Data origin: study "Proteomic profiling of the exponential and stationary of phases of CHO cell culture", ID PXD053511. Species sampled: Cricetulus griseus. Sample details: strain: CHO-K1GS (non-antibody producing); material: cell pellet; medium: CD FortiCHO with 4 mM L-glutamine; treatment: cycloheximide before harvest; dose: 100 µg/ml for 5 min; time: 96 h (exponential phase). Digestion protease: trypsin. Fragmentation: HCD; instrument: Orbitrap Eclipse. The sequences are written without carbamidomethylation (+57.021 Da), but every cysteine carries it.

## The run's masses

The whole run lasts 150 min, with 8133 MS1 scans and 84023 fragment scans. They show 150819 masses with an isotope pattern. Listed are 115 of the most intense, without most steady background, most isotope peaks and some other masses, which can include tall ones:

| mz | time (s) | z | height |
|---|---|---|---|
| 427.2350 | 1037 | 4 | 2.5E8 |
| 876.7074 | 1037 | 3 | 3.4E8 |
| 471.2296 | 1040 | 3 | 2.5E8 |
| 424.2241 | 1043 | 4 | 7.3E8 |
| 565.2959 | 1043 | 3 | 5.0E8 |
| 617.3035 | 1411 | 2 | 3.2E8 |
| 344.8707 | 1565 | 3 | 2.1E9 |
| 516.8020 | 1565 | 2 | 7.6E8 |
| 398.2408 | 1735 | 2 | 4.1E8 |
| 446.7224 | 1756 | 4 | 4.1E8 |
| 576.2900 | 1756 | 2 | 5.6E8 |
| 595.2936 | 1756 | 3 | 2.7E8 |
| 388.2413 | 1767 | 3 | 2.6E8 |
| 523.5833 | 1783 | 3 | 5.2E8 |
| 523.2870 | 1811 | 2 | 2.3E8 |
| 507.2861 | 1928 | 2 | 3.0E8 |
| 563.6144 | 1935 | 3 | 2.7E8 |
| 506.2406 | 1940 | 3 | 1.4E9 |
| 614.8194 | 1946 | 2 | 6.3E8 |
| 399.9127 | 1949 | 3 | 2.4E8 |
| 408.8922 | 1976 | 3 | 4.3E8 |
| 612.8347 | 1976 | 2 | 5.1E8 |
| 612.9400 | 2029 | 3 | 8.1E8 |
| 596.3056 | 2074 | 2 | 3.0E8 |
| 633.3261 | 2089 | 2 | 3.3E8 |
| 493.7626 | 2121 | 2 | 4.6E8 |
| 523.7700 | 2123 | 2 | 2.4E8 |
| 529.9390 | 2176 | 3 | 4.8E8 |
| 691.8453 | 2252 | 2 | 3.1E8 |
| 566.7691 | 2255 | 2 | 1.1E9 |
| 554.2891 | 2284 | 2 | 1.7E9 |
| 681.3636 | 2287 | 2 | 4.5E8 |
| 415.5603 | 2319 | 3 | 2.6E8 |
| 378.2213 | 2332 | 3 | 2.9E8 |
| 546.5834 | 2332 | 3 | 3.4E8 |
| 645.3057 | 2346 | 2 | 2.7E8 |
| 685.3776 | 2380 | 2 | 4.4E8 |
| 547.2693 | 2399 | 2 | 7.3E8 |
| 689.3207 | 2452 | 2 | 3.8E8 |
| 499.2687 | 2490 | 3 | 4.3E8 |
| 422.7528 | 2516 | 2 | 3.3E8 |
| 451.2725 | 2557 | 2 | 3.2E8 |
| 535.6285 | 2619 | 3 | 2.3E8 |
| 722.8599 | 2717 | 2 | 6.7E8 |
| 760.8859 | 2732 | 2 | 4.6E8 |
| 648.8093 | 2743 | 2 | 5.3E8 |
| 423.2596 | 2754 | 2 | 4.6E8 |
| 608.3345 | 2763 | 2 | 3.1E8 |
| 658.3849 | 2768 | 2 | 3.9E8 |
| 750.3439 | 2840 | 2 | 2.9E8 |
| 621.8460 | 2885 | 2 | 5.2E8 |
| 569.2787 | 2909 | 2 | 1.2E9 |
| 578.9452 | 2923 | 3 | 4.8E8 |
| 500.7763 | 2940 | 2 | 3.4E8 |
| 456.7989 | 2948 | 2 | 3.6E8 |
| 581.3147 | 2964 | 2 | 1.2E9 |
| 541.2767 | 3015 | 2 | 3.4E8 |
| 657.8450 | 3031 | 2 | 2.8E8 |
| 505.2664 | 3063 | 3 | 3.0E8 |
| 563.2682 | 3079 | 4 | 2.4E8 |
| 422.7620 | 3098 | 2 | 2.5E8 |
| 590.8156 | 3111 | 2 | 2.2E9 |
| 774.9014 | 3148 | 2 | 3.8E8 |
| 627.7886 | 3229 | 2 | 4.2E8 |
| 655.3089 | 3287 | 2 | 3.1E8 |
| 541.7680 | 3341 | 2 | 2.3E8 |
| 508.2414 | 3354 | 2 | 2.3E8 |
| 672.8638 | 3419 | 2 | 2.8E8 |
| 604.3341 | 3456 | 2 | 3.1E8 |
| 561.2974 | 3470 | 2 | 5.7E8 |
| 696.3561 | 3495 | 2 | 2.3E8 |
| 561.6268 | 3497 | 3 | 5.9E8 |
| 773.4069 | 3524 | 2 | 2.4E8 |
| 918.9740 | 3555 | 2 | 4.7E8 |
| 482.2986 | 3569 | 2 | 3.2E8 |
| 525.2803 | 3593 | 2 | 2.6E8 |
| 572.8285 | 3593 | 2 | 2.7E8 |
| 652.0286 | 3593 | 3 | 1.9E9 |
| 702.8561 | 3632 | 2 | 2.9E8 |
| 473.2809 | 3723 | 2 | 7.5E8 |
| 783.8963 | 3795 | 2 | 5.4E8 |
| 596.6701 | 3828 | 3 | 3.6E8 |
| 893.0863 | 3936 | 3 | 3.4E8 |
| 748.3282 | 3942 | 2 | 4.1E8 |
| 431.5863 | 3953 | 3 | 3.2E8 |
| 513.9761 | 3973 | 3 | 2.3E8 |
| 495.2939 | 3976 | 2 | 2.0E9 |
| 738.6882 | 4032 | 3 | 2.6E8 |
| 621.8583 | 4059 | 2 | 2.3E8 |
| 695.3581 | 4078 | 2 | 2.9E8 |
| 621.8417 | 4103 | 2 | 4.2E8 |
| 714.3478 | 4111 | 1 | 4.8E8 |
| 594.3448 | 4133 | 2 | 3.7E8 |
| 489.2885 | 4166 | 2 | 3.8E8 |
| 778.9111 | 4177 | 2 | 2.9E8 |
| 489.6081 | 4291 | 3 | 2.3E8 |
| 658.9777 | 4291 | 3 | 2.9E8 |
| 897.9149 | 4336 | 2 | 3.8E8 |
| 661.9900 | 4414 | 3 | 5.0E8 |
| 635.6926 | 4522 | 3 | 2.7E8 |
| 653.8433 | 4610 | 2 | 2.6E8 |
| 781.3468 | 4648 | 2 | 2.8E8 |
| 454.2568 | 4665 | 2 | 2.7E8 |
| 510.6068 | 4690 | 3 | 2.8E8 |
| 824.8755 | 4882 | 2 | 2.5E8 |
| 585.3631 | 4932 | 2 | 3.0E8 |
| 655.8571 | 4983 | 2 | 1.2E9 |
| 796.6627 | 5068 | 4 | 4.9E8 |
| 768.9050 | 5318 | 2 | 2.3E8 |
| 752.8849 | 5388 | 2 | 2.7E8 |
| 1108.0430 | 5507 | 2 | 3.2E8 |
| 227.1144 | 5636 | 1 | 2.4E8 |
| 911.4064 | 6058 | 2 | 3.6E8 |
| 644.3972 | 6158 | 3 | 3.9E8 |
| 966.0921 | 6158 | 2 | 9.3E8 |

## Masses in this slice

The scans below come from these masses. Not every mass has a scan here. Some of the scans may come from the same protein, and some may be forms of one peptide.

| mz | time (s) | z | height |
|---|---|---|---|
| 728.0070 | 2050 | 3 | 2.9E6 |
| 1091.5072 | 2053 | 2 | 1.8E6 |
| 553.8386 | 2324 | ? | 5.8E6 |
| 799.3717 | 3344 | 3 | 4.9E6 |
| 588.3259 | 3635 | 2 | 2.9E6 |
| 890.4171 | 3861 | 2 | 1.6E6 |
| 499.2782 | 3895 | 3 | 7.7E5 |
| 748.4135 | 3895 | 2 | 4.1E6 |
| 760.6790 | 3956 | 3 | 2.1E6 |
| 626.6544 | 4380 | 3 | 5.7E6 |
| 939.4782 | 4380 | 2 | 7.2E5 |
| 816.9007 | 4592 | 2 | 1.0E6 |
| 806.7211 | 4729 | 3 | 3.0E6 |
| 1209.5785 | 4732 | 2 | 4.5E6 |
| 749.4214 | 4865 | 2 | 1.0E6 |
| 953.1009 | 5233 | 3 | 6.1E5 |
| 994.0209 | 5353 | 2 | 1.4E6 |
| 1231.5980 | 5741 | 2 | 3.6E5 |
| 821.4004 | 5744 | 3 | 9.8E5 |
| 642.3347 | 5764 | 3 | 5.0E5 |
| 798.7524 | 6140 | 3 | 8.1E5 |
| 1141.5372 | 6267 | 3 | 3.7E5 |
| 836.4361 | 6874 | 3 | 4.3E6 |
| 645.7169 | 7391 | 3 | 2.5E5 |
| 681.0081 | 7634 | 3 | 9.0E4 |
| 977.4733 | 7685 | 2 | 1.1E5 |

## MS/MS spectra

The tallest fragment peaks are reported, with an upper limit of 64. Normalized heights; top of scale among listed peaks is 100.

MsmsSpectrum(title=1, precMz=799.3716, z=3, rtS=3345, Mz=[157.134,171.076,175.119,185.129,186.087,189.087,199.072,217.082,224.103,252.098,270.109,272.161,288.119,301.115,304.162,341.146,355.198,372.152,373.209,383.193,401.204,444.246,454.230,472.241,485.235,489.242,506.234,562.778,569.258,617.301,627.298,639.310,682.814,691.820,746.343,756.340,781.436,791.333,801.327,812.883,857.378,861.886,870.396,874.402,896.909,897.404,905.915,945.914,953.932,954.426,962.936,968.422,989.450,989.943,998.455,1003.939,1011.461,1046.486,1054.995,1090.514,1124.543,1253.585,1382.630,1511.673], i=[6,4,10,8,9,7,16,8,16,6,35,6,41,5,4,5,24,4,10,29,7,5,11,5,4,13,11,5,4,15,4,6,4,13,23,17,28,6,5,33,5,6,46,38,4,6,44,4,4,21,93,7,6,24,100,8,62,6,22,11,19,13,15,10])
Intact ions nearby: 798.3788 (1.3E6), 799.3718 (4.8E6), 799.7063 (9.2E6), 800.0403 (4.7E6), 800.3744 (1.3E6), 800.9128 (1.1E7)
Marked peaks: {"internal AL-CO": 157.134, "y1": 175.119, "internal AL": 185.129, "internal AN": 186.087, "a2": 189.087, "b2-H2O": 199.072, "b2": 217.082, "b3-H2O": 270.109, "internal SAL": 272.161, "b3": 288.119, "internal NAD": 301.115, "y2": 304.162, "internal ANAD": 372.152, "a4": 373.209, "b4-H2O": 383.193, "b4": 401.204, "a5": 444.246, "b5-H2O": 454.230, "b5": 472.241, "y4": 489.242, "y8^2": 506.234, "y9^2": 562.778, "b6-NH3": 569.258, "y5": 617.301, "y10^2": 627.298, "b7-H2O": 639.310, "y11-H2O^2": 682.814, "y11^2": 691.820, "y6": 746.343, "y12^2": 756.340, "y13^2": 812.883, "y7-NH3": 857.378, "y14-NH3^2": 861.886, "y14^2": 870.396, "y7": 874.402, "y15-H2O^2": 896.909, "y15-NH3^2": 897.404, "y15^2": 905.915, "b17-NH3^2": 945.914, "y16-H2O^2": 953.932, "y16^2": 962.936, "y17-H2O^2": 989.450, "y17-NH3^2": 989.943, "y17^2": 998.455, "y8": 1011.461, "y18-NH3^2": 1046.486, "y18^2": 1054.995, "y19^2": 1090.514, "y9": 1124.543, "y10": 1253.585, "y11": 1382.630, "y12": 1511.673}
Interpretation: ESALANADLEEEIHQEQGQER 99%

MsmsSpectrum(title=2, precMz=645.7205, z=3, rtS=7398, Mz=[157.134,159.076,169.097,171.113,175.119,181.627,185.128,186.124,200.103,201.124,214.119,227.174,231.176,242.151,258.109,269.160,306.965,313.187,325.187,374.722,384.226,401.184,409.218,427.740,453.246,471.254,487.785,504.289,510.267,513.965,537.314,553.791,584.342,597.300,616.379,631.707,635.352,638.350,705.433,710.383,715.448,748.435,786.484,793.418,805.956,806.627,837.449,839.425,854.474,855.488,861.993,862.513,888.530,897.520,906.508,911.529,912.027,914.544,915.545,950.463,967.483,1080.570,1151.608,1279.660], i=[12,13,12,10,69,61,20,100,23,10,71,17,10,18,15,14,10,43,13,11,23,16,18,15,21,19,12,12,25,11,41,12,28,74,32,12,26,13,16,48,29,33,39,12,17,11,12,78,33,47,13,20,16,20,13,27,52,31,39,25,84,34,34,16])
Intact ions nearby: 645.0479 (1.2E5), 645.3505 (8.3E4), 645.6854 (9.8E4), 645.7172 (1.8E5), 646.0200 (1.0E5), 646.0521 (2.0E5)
Marked peaks: -
Interpretation: unassigned
Some peaks fit a peptide that may have been co-isolated: ASPPQLQALLQAVNTLLR [z=3] - b2 159.076, y1 175.119, y5 616.379, y6 715.448, y7 786.484, b8 793.418, b9 906.508, y8 914.544

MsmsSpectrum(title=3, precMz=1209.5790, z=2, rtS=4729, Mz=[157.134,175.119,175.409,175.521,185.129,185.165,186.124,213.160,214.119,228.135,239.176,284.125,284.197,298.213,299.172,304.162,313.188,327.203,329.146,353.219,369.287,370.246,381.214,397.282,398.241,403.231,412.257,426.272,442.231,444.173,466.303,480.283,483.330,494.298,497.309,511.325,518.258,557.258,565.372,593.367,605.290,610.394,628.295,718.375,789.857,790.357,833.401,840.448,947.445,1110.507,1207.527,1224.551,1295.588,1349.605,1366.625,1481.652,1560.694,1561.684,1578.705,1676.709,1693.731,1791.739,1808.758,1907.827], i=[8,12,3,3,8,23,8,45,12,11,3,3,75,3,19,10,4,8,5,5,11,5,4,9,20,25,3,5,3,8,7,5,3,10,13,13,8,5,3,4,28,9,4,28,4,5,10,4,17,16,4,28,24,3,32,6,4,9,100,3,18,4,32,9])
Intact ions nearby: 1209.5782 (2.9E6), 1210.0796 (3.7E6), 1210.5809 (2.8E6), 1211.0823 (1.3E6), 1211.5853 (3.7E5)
Marked peaks: {"internal IA-CO": 157.134, "y1": 175.119, "internal IA": 185.129, "a2": 185.165, "internal NV-CO": 186.124, "b2": 213.160, "internal NV": 214.119, "internal IN": 228.135, "internal PDA": 284.125, "b3": 284.197, "internal IAI": 298.213, "internal AIN": 299.172, "y2": 304.162, "internal INV": 327.203, "internal NVD": 329.146, "a4": 369.287, "b4": 397.282, "internal AINV": 398.241, "y3": 403.231, "internal IAIN": 412.257, "internal INVD": 442.231, "internal NVDD": 444.173, "a5": 483.330, "b5-NH3": 494.298, "b5": 511.325, "y4": 518.258, "b6-NH3": 593.367, "y5": 605.290, "b6": 610.394, "y6": 718.375, "y14^2": 789.857, "y14^2 iso1": 790.357, "y7": 833.401, "b8": 840.448, "y8": 947.445, "y9": 1110.507, "y10-NH3": 1207.527, "y10": 1224.551, "y11": 1295.588, "y12-NH3": 1349.605, "y12": 1366.625, "y13": 1481.652, "y14-H2O": 1560.694, "y14-NH3": 1561.684, "y14": 1578.705, "y15-NH3": 1676.709, "y15": 1693.731, "y16-NH3": 1791.739, "y16": 1808.758, "y17": 1907.827}
Interpretation: VIAINVDDPDAANYNDISDVER 99%

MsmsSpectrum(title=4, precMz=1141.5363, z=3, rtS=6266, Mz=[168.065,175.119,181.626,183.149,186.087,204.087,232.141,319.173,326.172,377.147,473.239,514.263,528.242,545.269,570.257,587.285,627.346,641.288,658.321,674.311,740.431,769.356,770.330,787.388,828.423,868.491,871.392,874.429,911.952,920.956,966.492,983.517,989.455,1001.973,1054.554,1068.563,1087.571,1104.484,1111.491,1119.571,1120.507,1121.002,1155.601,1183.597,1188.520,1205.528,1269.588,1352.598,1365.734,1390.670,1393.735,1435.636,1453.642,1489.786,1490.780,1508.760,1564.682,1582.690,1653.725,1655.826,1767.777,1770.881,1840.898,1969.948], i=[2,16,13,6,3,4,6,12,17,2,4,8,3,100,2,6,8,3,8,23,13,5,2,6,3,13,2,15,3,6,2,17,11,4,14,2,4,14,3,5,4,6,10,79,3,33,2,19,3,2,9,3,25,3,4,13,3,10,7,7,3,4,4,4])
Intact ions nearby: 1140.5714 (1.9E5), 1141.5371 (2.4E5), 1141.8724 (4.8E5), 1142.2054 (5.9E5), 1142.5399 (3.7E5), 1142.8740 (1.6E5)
Marked peaks: {"y1": 175.119, "internal NA": 186.087, "y2": 232.141, "y3": 319.173, "internal PLD": 326.172, "internal DFN": 377.147, "internal PLDF": 473.239, "b4": 514.263, "y5-NH3": 528.242, "y5": 545.269, "internal PLDFN": 587.285, "b5": 627.346, "internal PLDFNA": 658.321, "y6": 674.311, "b6": 740.431, "y7": 787.388, "b14^2": 828.423, "b7": 868.491, "y8": 874.429, "b16-H2O^2": 911.952, "b16^2": 920.956, "b8-NH3": 966.492, "b8": 983.517, "y9": 989.455, "b9": 1054.554, "y10": 1104.484, "y20-H2O^2": 1111.491, "y20^2": 1120.507, "y20^2 iso1": 1121.002, "a10": 1155.601, "b10": 1183.597, "y11": 1205.528, "y12": 1352.598, "a12": 1365.734, "b12": 1393.735, "y13-H2O": 1435.636, "y13": 1453.642, "b13": 1508.760, "y14-H2O": 1564.682, "y14": 1582.690, "y15": 1653.725, "b14": 1655.826, "y16": 1767.777, "b16": 1840.898, "b17": 1969.948}
Interpretation: DRIELLQDAEPLDFNAETFTDDSLEPESGR 99%

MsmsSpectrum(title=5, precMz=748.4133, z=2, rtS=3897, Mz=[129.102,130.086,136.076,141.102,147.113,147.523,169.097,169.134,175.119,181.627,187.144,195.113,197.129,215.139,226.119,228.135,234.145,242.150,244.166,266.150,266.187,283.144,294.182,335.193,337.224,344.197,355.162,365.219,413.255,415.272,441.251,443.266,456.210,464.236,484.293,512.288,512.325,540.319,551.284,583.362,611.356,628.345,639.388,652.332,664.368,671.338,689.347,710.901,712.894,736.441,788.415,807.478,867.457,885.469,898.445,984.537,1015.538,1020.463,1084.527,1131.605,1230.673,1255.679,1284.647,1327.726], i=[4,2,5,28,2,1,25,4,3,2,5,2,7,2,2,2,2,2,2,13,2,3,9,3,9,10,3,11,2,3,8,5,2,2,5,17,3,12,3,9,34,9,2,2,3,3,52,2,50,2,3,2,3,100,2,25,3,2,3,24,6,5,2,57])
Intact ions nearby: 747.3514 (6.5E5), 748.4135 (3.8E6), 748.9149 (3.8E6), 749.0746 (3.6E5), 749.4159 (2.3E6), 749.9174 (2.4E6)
Marked peaks: {"y1-H2O": 129.102, "y1-NH3": 130.086, "a2": 141.102, "y1": 147.113, "b2": 169.097, "internal PV-CO": 169.134, "internal PP": 195.113, "internal PV": 197.129, "internal PQ": 226.119, "y2": 234.145, "b3": 266.150, "internal PPV": 294.182, "y3": 335.193, "a4": 337.224, "internal PVF": 344.197, "internal PQE": 355.162, "b4": 365.219, "internal PPVF": 441.251, "internal PVFV": 443.266, "internal PQET": 456.210, "y4": 464.236, "a5": 484.293, "b5": 512.288, "internal PPVFV": 540.319, "internal PVPQE": 551.284, "a6": 583.362, "b6": 611.356, "internal PVFVPV": 639.388, "internal PVPQET": 652.332, "y12^2": 664.368, "y6-H2O": 671.338, "y6": 689.347, "y13^2": 712.894, "y7": 788.415, "b8": 807.478, "y8-H2O": 867.457, "y8": 885.469, "y9": 984.537, "y10": 1131.605, "y11": 1230.673, "y12": 1327.726}
Interpretation: APPVFVPVPQETSK 99%

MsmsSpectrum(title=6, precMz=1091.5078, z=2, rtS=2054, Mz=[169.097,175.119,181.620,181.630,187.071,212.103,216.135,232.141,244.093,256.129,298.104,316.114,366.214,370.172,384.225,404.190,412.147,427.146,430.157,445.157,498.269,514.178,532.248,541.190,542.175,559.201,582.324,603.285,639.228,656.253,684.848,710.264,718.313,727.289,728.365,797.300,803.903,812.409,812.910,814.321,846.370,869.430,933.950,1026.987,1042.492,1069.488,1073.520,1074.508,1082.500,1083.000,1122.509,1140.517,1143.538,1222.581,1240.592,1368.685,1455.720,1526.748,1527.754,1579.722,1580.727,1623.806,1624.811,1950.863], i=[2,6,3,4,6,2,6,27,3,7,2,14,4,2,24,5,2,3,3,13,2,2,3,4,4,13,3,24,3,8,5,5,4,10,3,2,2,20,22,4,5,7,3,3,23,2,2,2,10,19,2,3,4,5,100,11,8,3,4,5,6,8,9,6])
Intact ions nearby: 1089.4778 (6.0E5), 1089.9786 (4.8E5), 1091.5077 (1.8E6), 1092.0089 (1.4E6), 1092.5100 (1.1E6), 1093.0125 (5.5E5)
Marked peaks: {"internal PA": 169.097, "y1": 175.119, "b2": 187.071, "internal NP": 212.103, "internal SK": 216.135, "y2": 232.141, "internal EN": 244.093, "internal PAS": 256.129, "b3-H2O": 298.104, "b3": 316.114, "internal NPAS": 370.172, "internal PASK": 384.225, "y4": 404.190, "b4-H2O": 427.146, "internal GEEN": 430.157, "b4": 445.157, "y5": 532.248, "b5-H2O": 541.190, "b5-NH3": 542.175, "b5": 559.201, "internal PASKPT": 582.324, "y6": 603.285, "b6-NH3": 639.228, "b6": 656.253, "y13^2": 684.848, "b7-NH3": 710.264, "y7": 718.313, "b7": 727.289, "y14^2": 728.365, "b8-NH3": 797.300, "y16^2": 812.409, "y16^2 iso1": 812.910, "b8": 814.321, "y8": 846.370, "y17^2": 869.430, "y18^2": 933.950, "y20^2": 1026.987, "y10": 1042.492, "parent-H2O^2": 1082.500, "parent-NH3^2": 1083.000, "b11-H2O": 1122.509, "b11": 1140.517, "y11": 1143.538, "y12-H2O": 1222.581, "y12": 1240.592, "y13": 1368.685, "y14": 1455.720, "y15": 1526.748, "y15 iso1": 1527.754, "b15": 1579.722, "b15 iso1": 1580.727, "y16": 1623.806, "y16 iso1": 1624.811, "b19": 1950.863}
Interpretation: [+42.0106]-SGEENPASKPTPVQDAQGDGR 99%

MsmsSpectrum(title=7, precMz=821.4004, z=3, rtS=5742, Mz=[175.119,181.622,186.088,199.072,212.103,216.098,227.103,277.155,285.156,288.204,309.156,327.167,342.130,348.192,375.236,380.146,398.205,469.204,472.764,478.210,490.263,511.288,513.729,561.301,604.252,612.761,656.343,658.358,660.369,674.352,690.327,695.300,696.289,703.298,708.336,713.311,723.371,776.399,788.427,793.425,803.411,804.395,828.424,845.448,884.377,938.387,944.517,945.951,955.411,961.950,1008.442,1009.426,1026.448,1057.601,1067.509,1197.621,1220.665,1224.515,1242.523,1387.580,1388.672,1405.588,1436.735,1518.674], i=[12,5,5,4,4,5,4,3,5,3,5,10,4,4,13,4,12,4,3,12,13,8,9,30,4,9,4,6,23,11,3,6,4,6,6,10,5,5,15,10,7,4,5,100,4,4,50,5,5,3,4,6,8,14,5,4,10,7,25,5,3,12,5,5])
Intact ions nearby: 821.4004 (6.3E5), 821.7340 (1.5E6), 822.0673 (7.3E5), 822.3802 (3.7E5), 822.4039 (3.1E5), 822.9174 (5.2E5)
Marked peaks: {"y1": 175.119, "internal NA": 186.088, "b2-NH3": 199.072, "b2": 216.098, "internal PE": 227.103, "internal YL": 277.155, "a3": 285.156, "y2": 288.204, "internal PED": 342.130, "y3": 375.236, "internal SEY": 380.146, "y9^2": 472.764, "y4": 490.263, "y5": 561.301, "y6": 660.369, "b7-H2O": 695.300, "b7-NH3": 696.289, "b7": 713.311, "y7": 788.427, "y8-NH3": 828.424, "y8": 845.448, "b9": 884.377, "b10-NH3": 938.387, "y9": 944.517, "b10": 955.411, "b11-H2O": 1008.442, "b11-NH3": 1009.426, "b11": 1026.448, "y10": 1057.601, "y11": 1220.665, "b13-H2O": 1224.515, "b13": 1242.523, "b14-H2O": 1387.580, "b14": 1405.588, "y13": 1436.735, "b15": 1518.674}
Interpretation: QSPEDGVGNAASEYLVGQVADSLR 99%

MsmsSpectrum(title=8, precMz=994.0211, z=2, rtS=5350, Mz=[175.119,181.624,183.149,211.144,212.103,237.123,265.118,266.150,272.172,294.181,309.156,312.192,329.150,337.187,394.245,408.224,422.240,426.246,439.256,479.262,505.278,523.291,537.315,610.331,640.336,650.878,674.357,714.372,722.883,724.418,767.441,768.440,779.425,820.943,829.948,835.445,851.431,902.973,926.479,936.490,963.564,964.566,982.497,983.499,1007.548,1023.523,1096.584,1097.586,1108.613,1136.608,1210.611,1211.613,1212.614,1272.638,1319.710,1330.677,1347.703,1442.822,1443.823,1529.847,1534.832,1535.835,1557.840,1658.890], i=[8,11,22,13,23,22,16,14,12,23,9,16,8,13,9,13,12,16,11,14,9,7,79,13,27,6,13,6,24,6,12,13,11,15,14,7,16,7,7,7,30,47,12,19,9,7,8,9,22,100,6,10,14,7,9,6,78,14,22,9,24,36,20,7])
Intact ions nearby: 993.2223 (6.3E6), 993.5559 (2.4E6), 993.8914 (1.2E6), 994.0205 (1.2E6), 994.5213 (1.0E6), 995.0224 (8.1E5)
Marked peaks: -
Interpretation: unknown

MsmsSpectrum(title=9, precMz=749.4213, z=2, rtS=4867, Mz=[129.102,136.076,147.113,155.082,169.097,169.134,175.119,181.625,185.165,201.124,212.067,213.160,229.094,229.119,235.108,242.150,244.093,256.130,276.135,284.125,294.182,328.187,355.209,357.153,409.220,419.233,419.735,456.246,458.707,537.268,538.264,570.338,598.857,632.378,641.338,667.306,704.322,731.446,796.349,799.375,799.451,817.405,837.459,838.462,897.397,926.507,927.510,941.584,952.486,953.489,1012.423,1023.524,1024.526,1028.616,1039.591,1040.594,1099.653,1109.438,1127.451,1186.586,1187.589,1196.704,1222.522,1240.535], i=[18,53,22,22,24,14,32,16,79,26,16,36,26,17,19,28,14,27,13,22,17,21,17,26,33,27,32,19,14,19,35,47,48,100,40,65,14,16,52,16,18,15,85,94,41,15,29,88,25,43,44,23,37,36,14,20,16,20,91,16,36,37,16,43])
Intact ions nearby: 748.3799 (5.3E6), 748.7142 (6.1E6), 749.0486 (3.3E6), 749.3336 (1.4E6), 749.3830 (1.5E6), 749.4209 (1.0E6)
Marked peaks: {"y1-H2O": 129.102, "y1": 147.113, "b2-H2O": 155.082, "b3-H2O": 284.125, "y11^2": 598.857, "y5": 632.378, "y6": 731.446, "y8": 941.584, "y9": 1028.616, "y10": 1099.653, "y11": 1196.704}
Interpretation: ATEPASPLVPFLQK 99%
Likely interfering peptide: VIDFDENTALDDTEEESFR [z=3] - y1 175.119, b2 213.160, b3 328.187, y3 409.220, y4 538.264, y5 667.306, y6 796.349, y7 897.397, y8 1012.423, y9 1127.451, y10 1240.535

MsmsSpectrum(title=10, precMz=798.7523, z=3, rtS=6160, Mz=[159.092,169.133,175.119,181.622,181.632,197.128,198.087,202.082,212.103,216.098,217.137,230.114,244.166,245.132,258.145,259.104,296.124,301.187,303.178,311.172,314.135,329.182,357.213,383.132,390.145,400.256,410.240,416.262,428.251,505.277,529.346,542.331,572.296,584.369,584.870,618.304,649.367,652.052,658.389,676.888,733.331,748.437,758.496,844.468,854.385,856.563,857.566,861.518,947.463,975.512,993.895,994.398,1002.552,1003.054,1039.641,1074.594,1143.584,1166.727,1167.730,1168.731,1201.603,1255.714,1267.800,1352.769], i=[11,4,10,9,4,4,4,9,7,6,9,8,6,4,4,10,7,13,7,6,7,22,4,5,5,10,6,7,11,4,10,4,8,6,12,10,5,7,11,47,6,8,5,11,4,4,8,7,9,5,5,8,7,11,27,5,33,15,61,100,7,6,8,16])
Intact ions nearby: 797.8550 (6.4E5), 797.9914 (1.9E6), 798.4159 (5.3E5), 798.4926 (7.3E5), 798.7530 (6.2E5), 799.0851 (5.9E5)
Marked peaks: -
Interpretation: not identified
Some peaks fit a peptide that may have been co-isolated: NSGMPPGAAAIAVLPVTLDTPMNR [z=3] - y1 175.119, b2 202.082, b3 259.104, b4 390.145, y5 618.304, y6 733.331, b10 854.385, y8 947.463, y10 1143.584

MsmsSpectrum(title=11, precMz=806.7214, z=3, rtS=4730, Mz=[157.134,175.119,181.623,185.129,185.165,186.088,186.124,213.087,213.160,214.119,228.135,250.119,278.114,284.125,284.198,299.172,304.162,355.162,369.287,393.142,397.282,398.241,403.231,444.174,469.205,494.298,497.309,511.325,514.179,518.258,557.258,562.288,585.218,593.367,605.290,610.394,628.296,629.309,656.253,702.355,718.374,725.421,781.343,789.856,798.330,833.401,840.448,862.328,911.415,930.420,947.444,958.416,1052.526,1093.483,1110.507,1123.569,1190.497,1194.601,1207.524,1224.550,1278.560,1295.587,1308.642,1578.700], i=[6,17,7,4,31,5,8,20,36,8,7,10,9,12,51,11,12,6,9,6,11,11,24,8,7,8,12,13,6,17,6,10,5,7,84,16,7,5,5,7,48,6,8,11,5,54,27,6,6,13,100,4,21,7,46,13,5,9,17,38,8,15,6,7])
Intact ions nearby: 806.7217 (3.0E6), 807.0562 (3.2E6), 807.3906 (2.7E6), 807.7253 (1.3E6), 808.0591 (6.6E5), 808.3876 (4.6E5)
Same neutral mass as scan 3, in a different charge state and at about the same time. The peaks in common include that scan's y6, y7, y8, y9, y10, y11, y14 and y14^2.
Marked peaks: {"internal IA-CO": 157.134, "y1": 175.119, "internal IA": 185.129, "a2": 185.165, "internal AN": 186.088, "internal NV-CO": 186.124, "internal DP": 213.087, "b2": 213.160, "internal NV": 214.119, "internal IN": 228.135, "internal NY-CO": 250.119, "internal NY": 278.114, "internal PDA": 284.125, "b3": 284.198, "internal AIN": 299.172, "y2": 304.162, "internal PDAA": 355.162, "a4": 369.287, "internal YND": 393.142, "b4": 397.282, "internal AINV": 398.241, "y3": 403.231, "internal NVDD": 444.174, "internal PDAAN": 469.205, "b5-NH3": 494.298, "b5": 511.325, "y4": 518.258, "b6-NH3": 593.367, "y5": 605.290, "b6": 610.394, "y6": 718.374, "b7": 725.421, "y14-NH3^2": 781.343, "y14^2": 789.856, "y7": 833.401, "b8": 840.448, "y8-NH3": 930.420, "y8": 947.444, "b10": 1052.526, "y9-NH3": 1093.483, "y9": 1110.507, "b11": 1123.569, "b12": 1194.601, "y10-NH3": 1207.524, "y10": 1224.550, "y11-NH3": 1278.560, "y11": 1295.587, "b13": 1308.642, "y14": 1578.700}
Interpretation: VIAINVDDPDAANYNDISDVER 99%

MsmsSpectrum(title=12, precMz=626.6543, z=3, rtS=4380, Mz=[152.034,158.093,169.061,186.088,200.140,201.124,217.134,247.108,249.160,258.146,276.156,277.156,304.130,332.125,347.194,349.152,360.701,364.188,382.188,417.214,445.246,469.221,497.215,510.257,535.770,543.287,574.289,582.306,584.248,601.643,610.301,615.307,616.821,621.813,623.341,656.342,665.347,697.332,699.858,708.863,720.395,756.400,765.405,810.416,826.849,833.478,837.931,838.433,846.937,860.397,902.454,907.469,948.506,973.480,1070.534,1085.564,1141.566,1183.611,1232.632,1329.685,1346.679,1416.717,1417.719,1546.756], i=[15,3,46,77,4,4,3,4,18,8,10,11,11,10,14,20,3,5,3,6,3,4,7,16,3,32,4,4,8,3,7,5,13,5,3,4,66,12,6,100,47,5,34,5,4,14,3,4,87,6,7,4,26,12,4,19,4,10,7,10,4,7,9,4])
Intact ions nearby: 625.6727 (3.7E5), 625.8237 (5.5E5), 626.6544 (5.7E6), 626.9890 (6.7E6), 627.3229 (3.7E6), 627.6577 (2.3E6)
Marked peaks: {"a2": 158.093, "b2-NH3": 169.061, "b2": 186.088, "internal IS": 201.124, "internal YI-CO": 249.160, "y2-H2O": 258.146, "y2": 276.156, "internal YI": 277.156, "b3-NH3": 332.125, "y3": 347.194, "b3": 349.152, "y6^2": 360.701, "internal YIS": 364.188, "internal PFH": 382.188, "internal ISPF": 445.246, "internal SPFH": 469.221, "internal PFHD": 497.215, "y4": 510.257, "y9^2": 543.287, "internal PIYAE": 574.289, "internal PFHDI": 610.301, "y10^2": 616.821, "y5": 623.341, "y11-H2O^2": 656.342, "y11^2": 665.347, "y12-H2O^2": 699.858, "y12^2": 708.863, "y6": 720.395, "y13-H2O^2": 756.400, "y13^2": 765.405, "y7": 833.478, "y14-H2O^2": 837.931, "y14-H2O^2 iso1": 838.433, "y14^2": 846.937, "y15-NH3^2": 902.454, "y8": 948.506, "y9": 1085.564, "y10": 1232.632, "y11": 1329.685, "y12": 1416.717, "y12 iso1": 1417.719}
Interpretation: GQYISPFHDIPIYAEK 99%

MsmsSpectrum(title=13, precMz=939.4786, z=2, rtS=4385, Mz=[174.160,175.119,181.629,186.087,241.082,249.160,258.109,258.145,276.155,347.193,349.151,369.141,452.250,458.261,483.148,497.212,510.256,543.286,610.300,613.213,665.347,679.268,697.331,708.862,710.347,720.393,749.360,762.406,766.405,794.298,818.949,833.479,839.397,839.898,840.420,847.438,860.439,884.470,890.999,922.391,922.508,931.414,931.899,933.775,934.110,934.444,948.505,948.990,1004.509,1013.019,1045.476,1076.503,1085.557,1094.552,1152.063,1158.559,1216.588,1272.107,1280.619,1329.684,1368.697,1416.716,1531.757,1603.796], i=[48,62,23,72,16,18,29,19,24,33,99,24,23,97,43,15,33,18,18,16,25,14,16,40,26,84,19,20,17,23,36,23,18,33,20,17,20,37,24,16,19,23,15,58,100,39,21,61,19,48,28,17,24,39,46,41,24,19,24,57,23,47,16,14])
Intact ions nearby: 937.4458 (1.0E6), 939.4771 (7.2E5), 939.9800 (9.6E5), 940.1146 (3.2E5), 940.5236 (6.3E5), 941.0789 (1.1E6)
Same neutral mass as scan 12, in a different charge state and at about the same time. Recurring here: scan 12's y7, y8, y9, y9^2, y11, y11^2, y12 and y12^2.
Marked peaks: {"b2": 186.087, "y2-H2O": 258.145, "y2": 276.155, "y3": 347.193, "b3": 349.151, "internal PFHD": 497.212, "y4": 510.256, "y9^2": 543.286, "internal PFHDI": 610.300, "y11^2": 665.347, "y12^2": 708.862, "y6": 720.393, "y7": 833.479, "y8": 948.505, "b9": 1045.476, "y9": 1085.557, "b10": 1158.559, "y11": 1329.684, "b12": 1368.697, "y12": 1416.716, "b13": 1531.757}
Interpretation: GQYISPFHDIPIYAEK 99%

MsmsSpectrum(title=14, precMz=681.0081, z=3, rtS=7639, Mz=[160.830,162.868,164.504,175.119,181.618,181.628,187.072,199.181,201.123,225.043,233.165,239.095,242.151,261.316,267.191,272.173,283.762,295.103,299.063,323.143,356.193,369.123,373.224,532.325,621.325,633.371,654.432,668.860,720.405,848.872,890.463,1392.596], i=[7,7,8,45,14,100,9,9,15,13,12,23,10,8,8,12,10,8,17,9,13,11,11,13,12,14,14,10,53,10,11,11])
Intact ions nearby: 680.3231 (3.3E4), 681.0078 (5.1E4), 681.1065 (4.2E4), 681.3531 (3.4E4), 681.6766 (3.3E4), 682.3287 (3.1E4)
Marked peaks: {"y1": 175.119, "y2": 272.173, "b3": 356.193, "y4": 532.325, "y5": 633.371, "y6": 720.405}
Interpretation: QNLFQEADDFLSTFLPR 90%

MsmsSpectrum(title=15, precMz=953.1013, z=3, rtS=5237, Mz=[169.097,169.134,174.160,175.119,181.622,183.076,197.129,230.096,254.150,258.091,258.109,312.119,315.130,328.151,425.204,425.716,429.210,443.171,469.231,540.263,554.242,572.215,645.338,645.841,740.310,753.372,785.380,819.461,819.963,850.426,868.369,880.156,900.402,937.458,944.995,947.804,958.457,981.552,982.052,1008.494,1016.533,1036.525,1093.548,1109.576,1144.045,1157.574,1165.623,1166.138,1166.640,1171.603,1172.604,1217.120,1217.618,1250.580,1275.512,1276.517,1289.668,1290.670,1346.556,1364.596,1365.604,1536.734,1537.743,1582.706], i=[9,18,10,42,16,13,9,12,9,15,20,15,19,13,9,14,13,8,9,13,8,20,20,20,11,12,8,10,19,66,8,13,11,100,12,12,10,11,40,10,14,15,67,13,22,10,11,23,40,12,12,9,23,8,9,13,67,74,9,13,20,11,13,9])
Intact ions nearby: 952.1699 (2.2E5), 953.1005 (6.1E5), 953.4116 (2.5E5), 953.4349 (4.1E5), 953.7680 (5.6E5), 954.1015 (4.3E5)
Marked peaks: {"internal PA": 169.097, "internal PV-CO": 169.134, "y1": 175.119, "b2-H2O": 183.076, "internal PV": 197.129, "internal PC-CO": 230.096, "internal PVG": 254.150, "internal PC": 258.091, "b3": 258.109, "b4": 315.130, "y8^2": 425.716, "y9^2": 469.231, "y4": 540.263, "internal PCPAGA": 554.242, "b6": 572.215, "y13^2": 645.338, "y13^2 iso1": 645.841, "b8": 740.310, "y7": 753.372, "y8": 850.426, "b10": 868.369, "y9": 937.458, "y10": 1036.525, "y11": 1093.548, "y13": 1289.668, "y13 iso1": 1290.670, "y15": 1536.734, "y15 iso1": 1537.743}
Interpretation: [+42.0106]-SAGGPCPAGAGGGPGGASCPVGVSPGGVSMFR 90%

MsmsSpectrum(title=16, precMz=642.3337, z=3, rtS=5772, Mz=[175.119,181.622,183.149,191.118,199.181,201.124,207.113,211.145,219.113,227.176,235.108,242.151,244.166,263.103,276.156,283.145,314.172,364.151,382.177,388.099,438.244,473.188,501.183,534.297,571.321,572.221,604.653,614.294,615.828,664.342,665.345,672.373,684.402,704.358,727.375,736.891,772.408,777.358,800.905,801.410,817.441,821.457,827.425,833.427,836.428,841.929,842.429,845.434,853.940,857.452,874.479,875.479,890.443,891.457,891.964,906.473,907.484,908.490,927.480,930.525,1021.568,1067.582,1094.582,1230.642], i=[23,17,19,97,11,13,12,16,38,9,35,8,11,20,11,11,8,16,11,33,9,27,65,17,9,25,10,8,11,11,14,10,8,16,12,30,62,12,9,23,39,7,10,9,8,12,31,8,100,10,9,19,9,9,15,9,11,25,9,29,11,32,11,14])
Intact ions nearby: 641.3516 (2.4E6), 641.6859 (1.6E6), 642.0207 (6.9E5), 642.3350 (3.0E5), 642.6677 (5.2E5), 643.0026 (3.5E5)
Marked peaks: {"a2": 191.118, "internal II-CO": 199.181, "internal IS": 201.124, "internal YA-CO": 207.113, "b2": 219.113, "internal II": 227.176, "internal YA": 235.108, "y2": 276.156, "internal AEL": 314.172, "internal YAE": 364.151, "b3": 382.177, "y9^2": 534.297, "y10^2": 615.828, "y11^2": 672.373, "y6": 704.358, "y12^2": 736.891, "y13^2": 772.408, "y7": 817.441, "y14-NH3^2": 845.434, "y14^2": 853.940, "y15^2": 927.480, "y8": 930.525, "y9": 1067.582, "y10": 1230.642}
Interpretation: AFYAELYHIISNNLEK 99%

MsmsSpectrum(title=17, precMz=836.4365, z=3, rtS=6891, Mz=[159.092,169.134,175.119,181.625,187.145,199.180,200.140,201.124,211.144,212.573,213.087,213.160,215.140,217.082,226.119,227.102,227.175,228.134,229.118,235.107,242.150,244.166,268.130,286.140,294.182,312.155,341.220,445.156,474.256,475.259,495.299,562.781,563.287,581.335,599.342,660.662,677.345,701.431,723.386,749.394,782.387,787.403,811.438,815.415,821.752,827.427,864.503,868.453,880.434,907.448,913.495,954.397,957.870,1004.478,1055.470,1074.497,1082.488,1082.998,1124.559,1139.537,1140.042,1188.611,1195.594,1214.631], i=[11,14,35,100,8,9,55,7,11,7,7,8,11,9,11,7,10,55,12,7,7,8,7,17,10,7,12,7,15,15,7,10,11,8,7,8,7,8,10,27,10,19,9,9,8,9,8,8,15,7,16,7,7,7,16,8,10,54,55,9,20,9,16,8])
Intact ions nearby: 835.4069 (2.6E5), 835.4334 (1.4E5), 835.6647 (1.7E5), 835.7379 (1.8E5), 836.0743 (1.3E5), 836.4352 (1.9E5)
Marked peaks: -
Interpretation: none found
Some peaks fit a peptide that may have been co-isolated: STTPVIMVGPGTGIAPFMGFIQER [z=3] - y1 175.119, b6 599.342, y6 749.394, y7 880.434, y9 1124.559, y10 1195.594

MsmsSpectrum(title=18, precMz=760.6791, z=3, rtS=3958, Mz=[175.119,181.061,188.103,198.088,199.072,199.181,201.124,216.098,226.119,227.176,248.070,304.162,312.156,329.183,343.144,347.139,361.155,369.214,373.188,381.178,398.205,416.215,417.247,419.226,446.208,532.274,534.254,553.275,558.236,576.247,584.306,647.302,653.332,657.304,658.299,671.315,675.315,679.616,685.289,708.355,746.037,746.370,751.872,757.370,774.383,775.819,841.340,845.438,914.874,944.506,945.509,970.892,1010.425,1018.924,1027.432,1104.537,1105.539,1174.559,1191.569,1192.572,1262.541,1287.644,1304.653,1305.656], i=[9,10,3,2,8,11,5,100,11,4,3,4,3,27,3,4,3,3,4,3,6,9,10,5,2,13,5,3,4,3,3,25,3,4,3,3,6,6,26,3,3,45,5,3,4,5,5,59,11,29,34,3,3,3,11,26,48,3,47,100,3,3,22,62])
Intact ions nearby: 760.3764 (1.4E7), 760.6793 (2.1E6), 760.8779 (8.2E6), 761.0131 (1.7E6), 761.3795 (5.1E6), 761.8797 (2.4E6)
Marked peaks: -
Interpretation: no peptide assigned
Some peaks fit a peptide that may have been co-isolated: SQLSCVVVDDIER [z=2] - y1 175.119, b2 216.098, y2 304.162, b3 329.183, b4 416.215, y3 417.247, y4 532.274, b5 576.247, y5 647.302, b6 675.315, y6 746.370, b7 774.383, y7 845.438, y8 944.506, y9 1104.537, y10 1191.569, y11 1304.653

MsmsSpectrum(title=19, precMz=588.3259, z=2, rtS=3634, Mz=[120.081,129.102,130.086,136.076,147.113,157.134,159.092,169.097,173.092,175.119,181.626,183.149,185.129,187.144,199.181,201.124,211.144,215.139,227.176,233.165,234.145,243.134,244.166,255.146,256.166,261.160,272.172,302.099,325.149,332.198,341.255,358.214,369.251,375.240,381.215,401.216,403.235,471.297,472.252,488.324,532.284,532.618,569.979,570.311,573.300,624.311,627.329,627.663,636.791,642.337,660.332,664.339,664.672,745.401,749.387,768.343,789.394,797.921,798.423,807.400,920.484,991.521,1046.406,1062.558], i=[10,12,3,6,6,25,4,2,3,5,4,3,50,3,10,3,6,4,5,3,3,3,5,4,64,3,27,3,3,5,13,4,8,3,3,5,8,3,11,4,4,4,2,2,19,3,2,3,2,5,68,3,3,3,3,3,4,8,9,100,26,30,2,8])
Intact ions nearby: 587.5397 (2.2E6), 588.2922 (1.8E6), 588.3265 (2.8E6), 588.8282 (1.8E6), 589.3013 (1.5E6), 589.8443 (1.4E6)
Marked peaks: {"immonium F": 120.081, "a2": 157.134, "internal TA": 173.092, "y1": 175.119, "b2": 185.129, "internal LF-CO": 233.165, "y2-NH3": 255.146, "b3": 256.166, "internal LF": 261.160, "y2": 272.172, "internal ALF": 332.198, "a4": 341.255, "b4": 369.251, "y3": 401.216, "internal AALF": 403.235, "y4": 472.252, "y5": 573.300, "y6": 660.332, "y7-H2O": 789.394, "y7": 807.400, "y8": 920.484, "y9": 991.521, "y10": 1062.558}
Interpretation: LAALFSTAEPR 99%

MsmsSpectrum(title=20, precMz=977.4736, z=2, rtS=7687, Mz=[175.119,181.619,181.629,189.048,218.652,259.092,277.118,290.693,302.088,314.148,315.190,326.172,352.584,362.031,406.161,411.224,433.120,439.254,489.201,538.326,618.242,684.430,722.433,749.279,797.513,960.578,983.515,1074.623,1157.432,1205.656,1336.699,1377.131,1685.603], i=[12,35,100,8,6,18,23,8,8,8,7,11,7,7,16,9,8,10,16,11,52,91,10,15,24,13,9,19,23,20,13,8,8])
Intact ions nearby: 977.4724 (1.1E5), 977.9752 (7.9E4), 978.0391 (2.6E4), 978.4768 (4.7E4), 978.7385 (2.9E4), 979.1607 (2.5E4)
Marked peaks: {"internal EE": 259.092, "internal FE": 277.118, "internal IPD": 326.172, "internal FEE": 406.161, "internal IPDL": 439.254, "b4": 489.201, "internal PDLIV": 538.326, "b5": 618.242, "y6": 684.430, "b6": 749.279, "y7": 797.513, "y8": 960.578, "y9": 1074.623, "b9": 1157.432, "y10": 1205.656, "y11": 1336.699}
Interpretation: [-17.0265]-QTFEEMMNYIPDLIVK 90%

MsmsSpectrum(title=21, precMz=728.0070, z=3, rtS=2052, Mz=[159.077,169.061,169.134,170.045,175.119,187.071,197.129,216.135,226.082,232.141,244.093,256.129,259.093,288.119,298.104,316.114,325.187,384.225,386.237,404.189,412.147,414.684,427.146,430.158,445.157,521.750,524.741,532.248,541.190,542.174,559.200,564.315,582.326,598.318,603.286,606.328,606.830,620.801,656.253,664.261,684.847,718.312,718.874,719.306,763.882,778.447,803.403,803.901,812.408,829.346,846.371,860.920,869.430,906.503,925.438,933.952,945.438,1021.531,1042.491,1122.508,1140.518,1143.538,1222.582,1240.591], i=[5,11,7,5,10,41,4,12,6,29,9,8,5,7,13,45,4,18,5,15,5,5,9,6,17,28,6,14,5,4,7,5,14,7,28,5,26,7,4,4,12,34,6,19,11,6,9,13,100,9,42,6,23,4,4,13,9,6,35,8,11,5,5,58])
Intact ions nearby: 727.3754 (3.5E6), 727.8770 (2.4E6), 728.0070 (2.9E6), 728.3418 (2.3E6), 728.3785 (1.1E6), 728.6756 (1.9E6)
The same neutral mass as scan 6, in a different charge state and at about the same time. Recurring here: that scan's y8, y10, y11, y12, y13^2, y16^2, y17^2 and y18^2.
Marked peaks: {"a2": 159.077, "b2-H2O": 169.061, "internal PV-CO": 169.134, "y1": 175.119, "b2": 187.071, "internal PV": 197.129, "internal SK": 216.135, "internal EN-H2O": 226.082, "y2": 232.141, "internal EN": 244.093, "internal PAS": 256.129, "internal EE": 259.093, "a3": 288.119, "b3-H2O": 298.104, "b3": 316.114, "internal PVQ": 325.187, "internal PASK": 384.225, "y4": 404.189, "y8-H2O^2": 414.684, "b4-H2O": 427.146, "internal GEEN": 430.158, "b4": 445.157, "y10^2": 521.750, "y5": 532.248, "b5-H2O": 541.190, "b5-NH3": 542.174, "b5": 559.200, "internal PASKPT": 582.326, "y6": 603.286, "y12^2": 620.801, "b6": 656.253, "y13^2": 684.847, "y7": 718.312, "y15^2": 763.882, "y16-H2O^2": 803.403, "y16-NH3^2": 803.901, "y16^2": 812.408, "y8-NH3": 829.346, "y8": 846.371, "y17-NH3^2": 860.920, "y17^2": 869.430, "y18-NH3^2": 925.438, "y18^2": 933.952, "y9": 945.438, "y10": 1042.491, "b11-H2O": 1122.508, "b11": 1140.518, "y11": 1143.538, "y12-H2O": 1222.582, "y12": 1240.591}
Interpretation: [+42.0106]-SGEENPASKPTPVQDAQGDGR 99%

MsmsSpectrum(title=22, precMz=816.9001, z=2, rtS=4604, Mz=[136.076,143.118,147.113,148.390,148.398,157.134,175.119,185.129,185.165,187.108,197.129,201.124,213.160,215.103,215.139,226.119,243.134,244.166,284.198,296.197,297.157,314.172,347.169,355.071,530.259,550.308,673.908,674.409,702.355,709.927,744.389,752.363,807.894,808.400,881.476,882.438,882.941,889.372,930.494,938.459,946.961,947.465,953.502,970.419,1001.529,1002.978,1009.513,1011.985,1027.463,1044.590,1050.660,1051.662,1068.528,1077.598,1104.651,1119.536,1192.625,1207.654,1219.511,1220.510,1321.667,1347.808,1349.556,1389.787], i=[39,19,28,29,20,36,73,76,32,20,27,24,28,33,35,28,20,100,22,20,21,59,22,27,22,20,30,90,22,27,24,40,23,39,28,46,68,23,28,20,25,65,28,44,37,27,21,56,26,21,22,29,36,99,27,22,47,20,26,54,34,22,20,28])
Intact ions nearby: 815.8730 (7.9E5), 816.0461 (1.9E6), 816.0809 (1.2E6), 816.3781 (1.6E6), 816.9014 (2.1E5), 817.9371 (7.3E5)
Marked peaks: {"y1": 175.119, "y4": 530.259, "y6": 744.389, "parent-H2O^2": 807.894, "parent-H2O^2 iso1": 808.400, "y8": 930.494, "y9": 1001.529}
Interpretation: QGDMSLASVLTPEER 90%

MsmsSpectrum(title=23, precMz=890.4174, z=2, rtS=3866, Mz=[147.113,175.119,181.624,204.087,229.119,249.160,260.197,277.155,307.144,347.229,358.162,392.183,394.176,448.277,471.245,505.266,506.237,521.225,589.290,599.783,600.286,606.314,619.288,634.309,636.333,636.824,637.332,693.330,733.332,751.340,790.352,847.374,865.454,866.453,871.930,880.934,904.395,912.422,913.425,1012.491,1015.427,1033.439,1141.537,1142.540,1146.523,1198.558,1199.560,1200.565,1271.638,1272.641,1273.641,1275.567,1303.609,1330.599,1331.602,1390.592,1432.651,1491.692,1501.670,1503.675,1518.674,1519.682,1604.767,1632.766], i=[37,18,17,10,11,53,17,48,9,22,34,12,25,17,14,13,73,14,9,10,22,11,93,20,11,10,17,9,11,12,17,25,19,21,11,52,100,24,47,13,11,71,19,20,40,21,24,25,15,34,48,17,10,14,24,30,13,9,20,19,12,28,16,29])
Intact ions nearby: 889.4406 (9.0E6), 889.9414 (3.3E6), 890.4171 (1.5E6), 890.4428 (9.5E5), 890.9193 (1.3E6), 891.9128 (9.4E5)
Marked peaks: {"y1": 147.113, "internal LD": 229.119, "a2": 249.160, "b2": 277.155, "y2": 307.144, "internal LDE": 358.162, "internal YLD": 392.183, "y3": 394.176, "internal LDEL": 471.245, "b4": 505.266, "internal YLDE": 521.225, "a5": 606.314, "y6": 619.288, "b5": 634.309, "y7": 733.332, "y8": 790.352, "y9": 847.374, "y10": 904.395, "y11-H2O": 1015.427, "y11": 1033.439, "y12": 1146.523, "y13": 1275.567, "y14": 1390.592, "y15": 1503.675}
Interpretation: LYLDELEGGGNPGASCK 99%

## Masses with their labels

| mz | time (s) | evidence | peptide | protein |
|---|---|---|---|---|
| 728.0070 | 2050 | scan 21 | [+42.0106]-SGEENPASKPTPVQDAQGDGR | Pafah1b3 |
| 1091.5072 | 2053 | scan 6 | [+42.0106]-SGEENPASKPTPVQDAQGDGR | Pafah1b3 |
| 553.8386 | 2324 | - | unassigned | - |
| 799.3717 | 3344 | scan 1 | ESALANADLEEEIHQEQGQER | Rbm34 |
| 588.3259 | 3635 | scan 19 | LAALFSTAEPR | Rbm34 |
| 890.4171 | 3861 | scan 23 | LYLDELEGGGNPGASCK | Gopc |
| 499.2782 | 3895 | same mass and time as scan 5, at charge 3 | APPVFVPVPQETSK | Rbm34 |
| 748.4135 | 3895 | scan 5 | APPVFVPVPQETSK | Rbm34 |
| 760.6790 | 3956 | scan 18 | unassigned | - |
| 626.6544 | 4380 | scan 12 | GQYISPFHDIPIYAEK | Ppa1 |
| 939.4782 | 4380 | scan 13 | GQYISPFHDIPIYAEK | Ppa1 |
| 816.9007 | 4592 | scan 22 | QGDMSLASVLTPEER | Epm2aip1 |
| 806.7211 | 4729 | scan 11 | VIAINVDDPDAANYNDISDVER | Ppa1 |
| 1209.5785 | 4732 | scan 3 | VIAINVDDPDAANYNDISDVER | Ppa1 |
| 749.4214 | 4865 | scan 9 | ATEPASPLVPFLQK | Snx14 |
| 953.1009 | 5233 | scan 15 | [+42.0106]-SAGGPCPAGAGGGPGGASCPVGVSPGGVSMFR | Gopc |
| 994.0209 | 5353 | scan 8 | unassigned | - |
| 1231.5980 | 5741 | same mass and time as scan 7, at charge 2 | QSPEDGVGNAASEYLVGQVADSLR | Rbm34 |
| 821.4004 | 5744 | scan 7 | QSPEDGVGNAASEYLVGQVADSLR | Rbm34 |
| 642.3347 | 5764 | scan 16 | AFYAELYHIISNNLEK | Psme2 |
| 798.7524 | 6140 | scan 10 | unassigned | - |
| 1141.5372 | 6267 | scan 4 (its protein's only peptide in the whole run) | DRIELLQDAEPLDFNAETFTDDSLEPESGR | Lmbrd2 (rests on one peptide) |
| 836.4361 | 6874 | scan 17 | unassigned | - |
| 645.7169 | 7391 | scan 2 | unassigned | - |
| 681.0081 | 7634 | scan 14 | QNLFQEADDFLSTFLPR | Psme2 |
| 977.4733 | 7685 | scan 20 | [-17.0265]-QTFEEMMNYIPDLIVK | Snx14 |

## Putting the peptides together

- Scans 1, 5, 7 and 19: 4 peptides of RNA-binding protein 34 (Rbm34, A0A9J7GYA2). These scans cover residues 18-41, 54-78 and 121-141 of its 425 residues.
- Scans 3, 11, 12 and 13: 2 peptides of inorganic diphosphatase (Ppa1, A0A9J7EWB5). These scans cover residues 26-41 and 156-177 of its 289 residues.
- Scans 9 and 20: 2 peptides of Sorting nexin-14 (Snx14, A0A9J7FSK6). These scans cover residues 335-348 and 943-958 of its 1015 residues.
- Scans 14 and 16: 2 peptides of Proteasome activator complex subunit 2 (Psme2, G3HDE3). These scans cover residues 22-38 and 211-226 of its 239 residues.
- Scans 15 and 23: 2 peptides of Golgi-associated PDZ and coiled-coil motif-containing protein (Gopc, A0A8C2QGM2). These scans cover residues 2-33 and 394-410 of its 462 residues.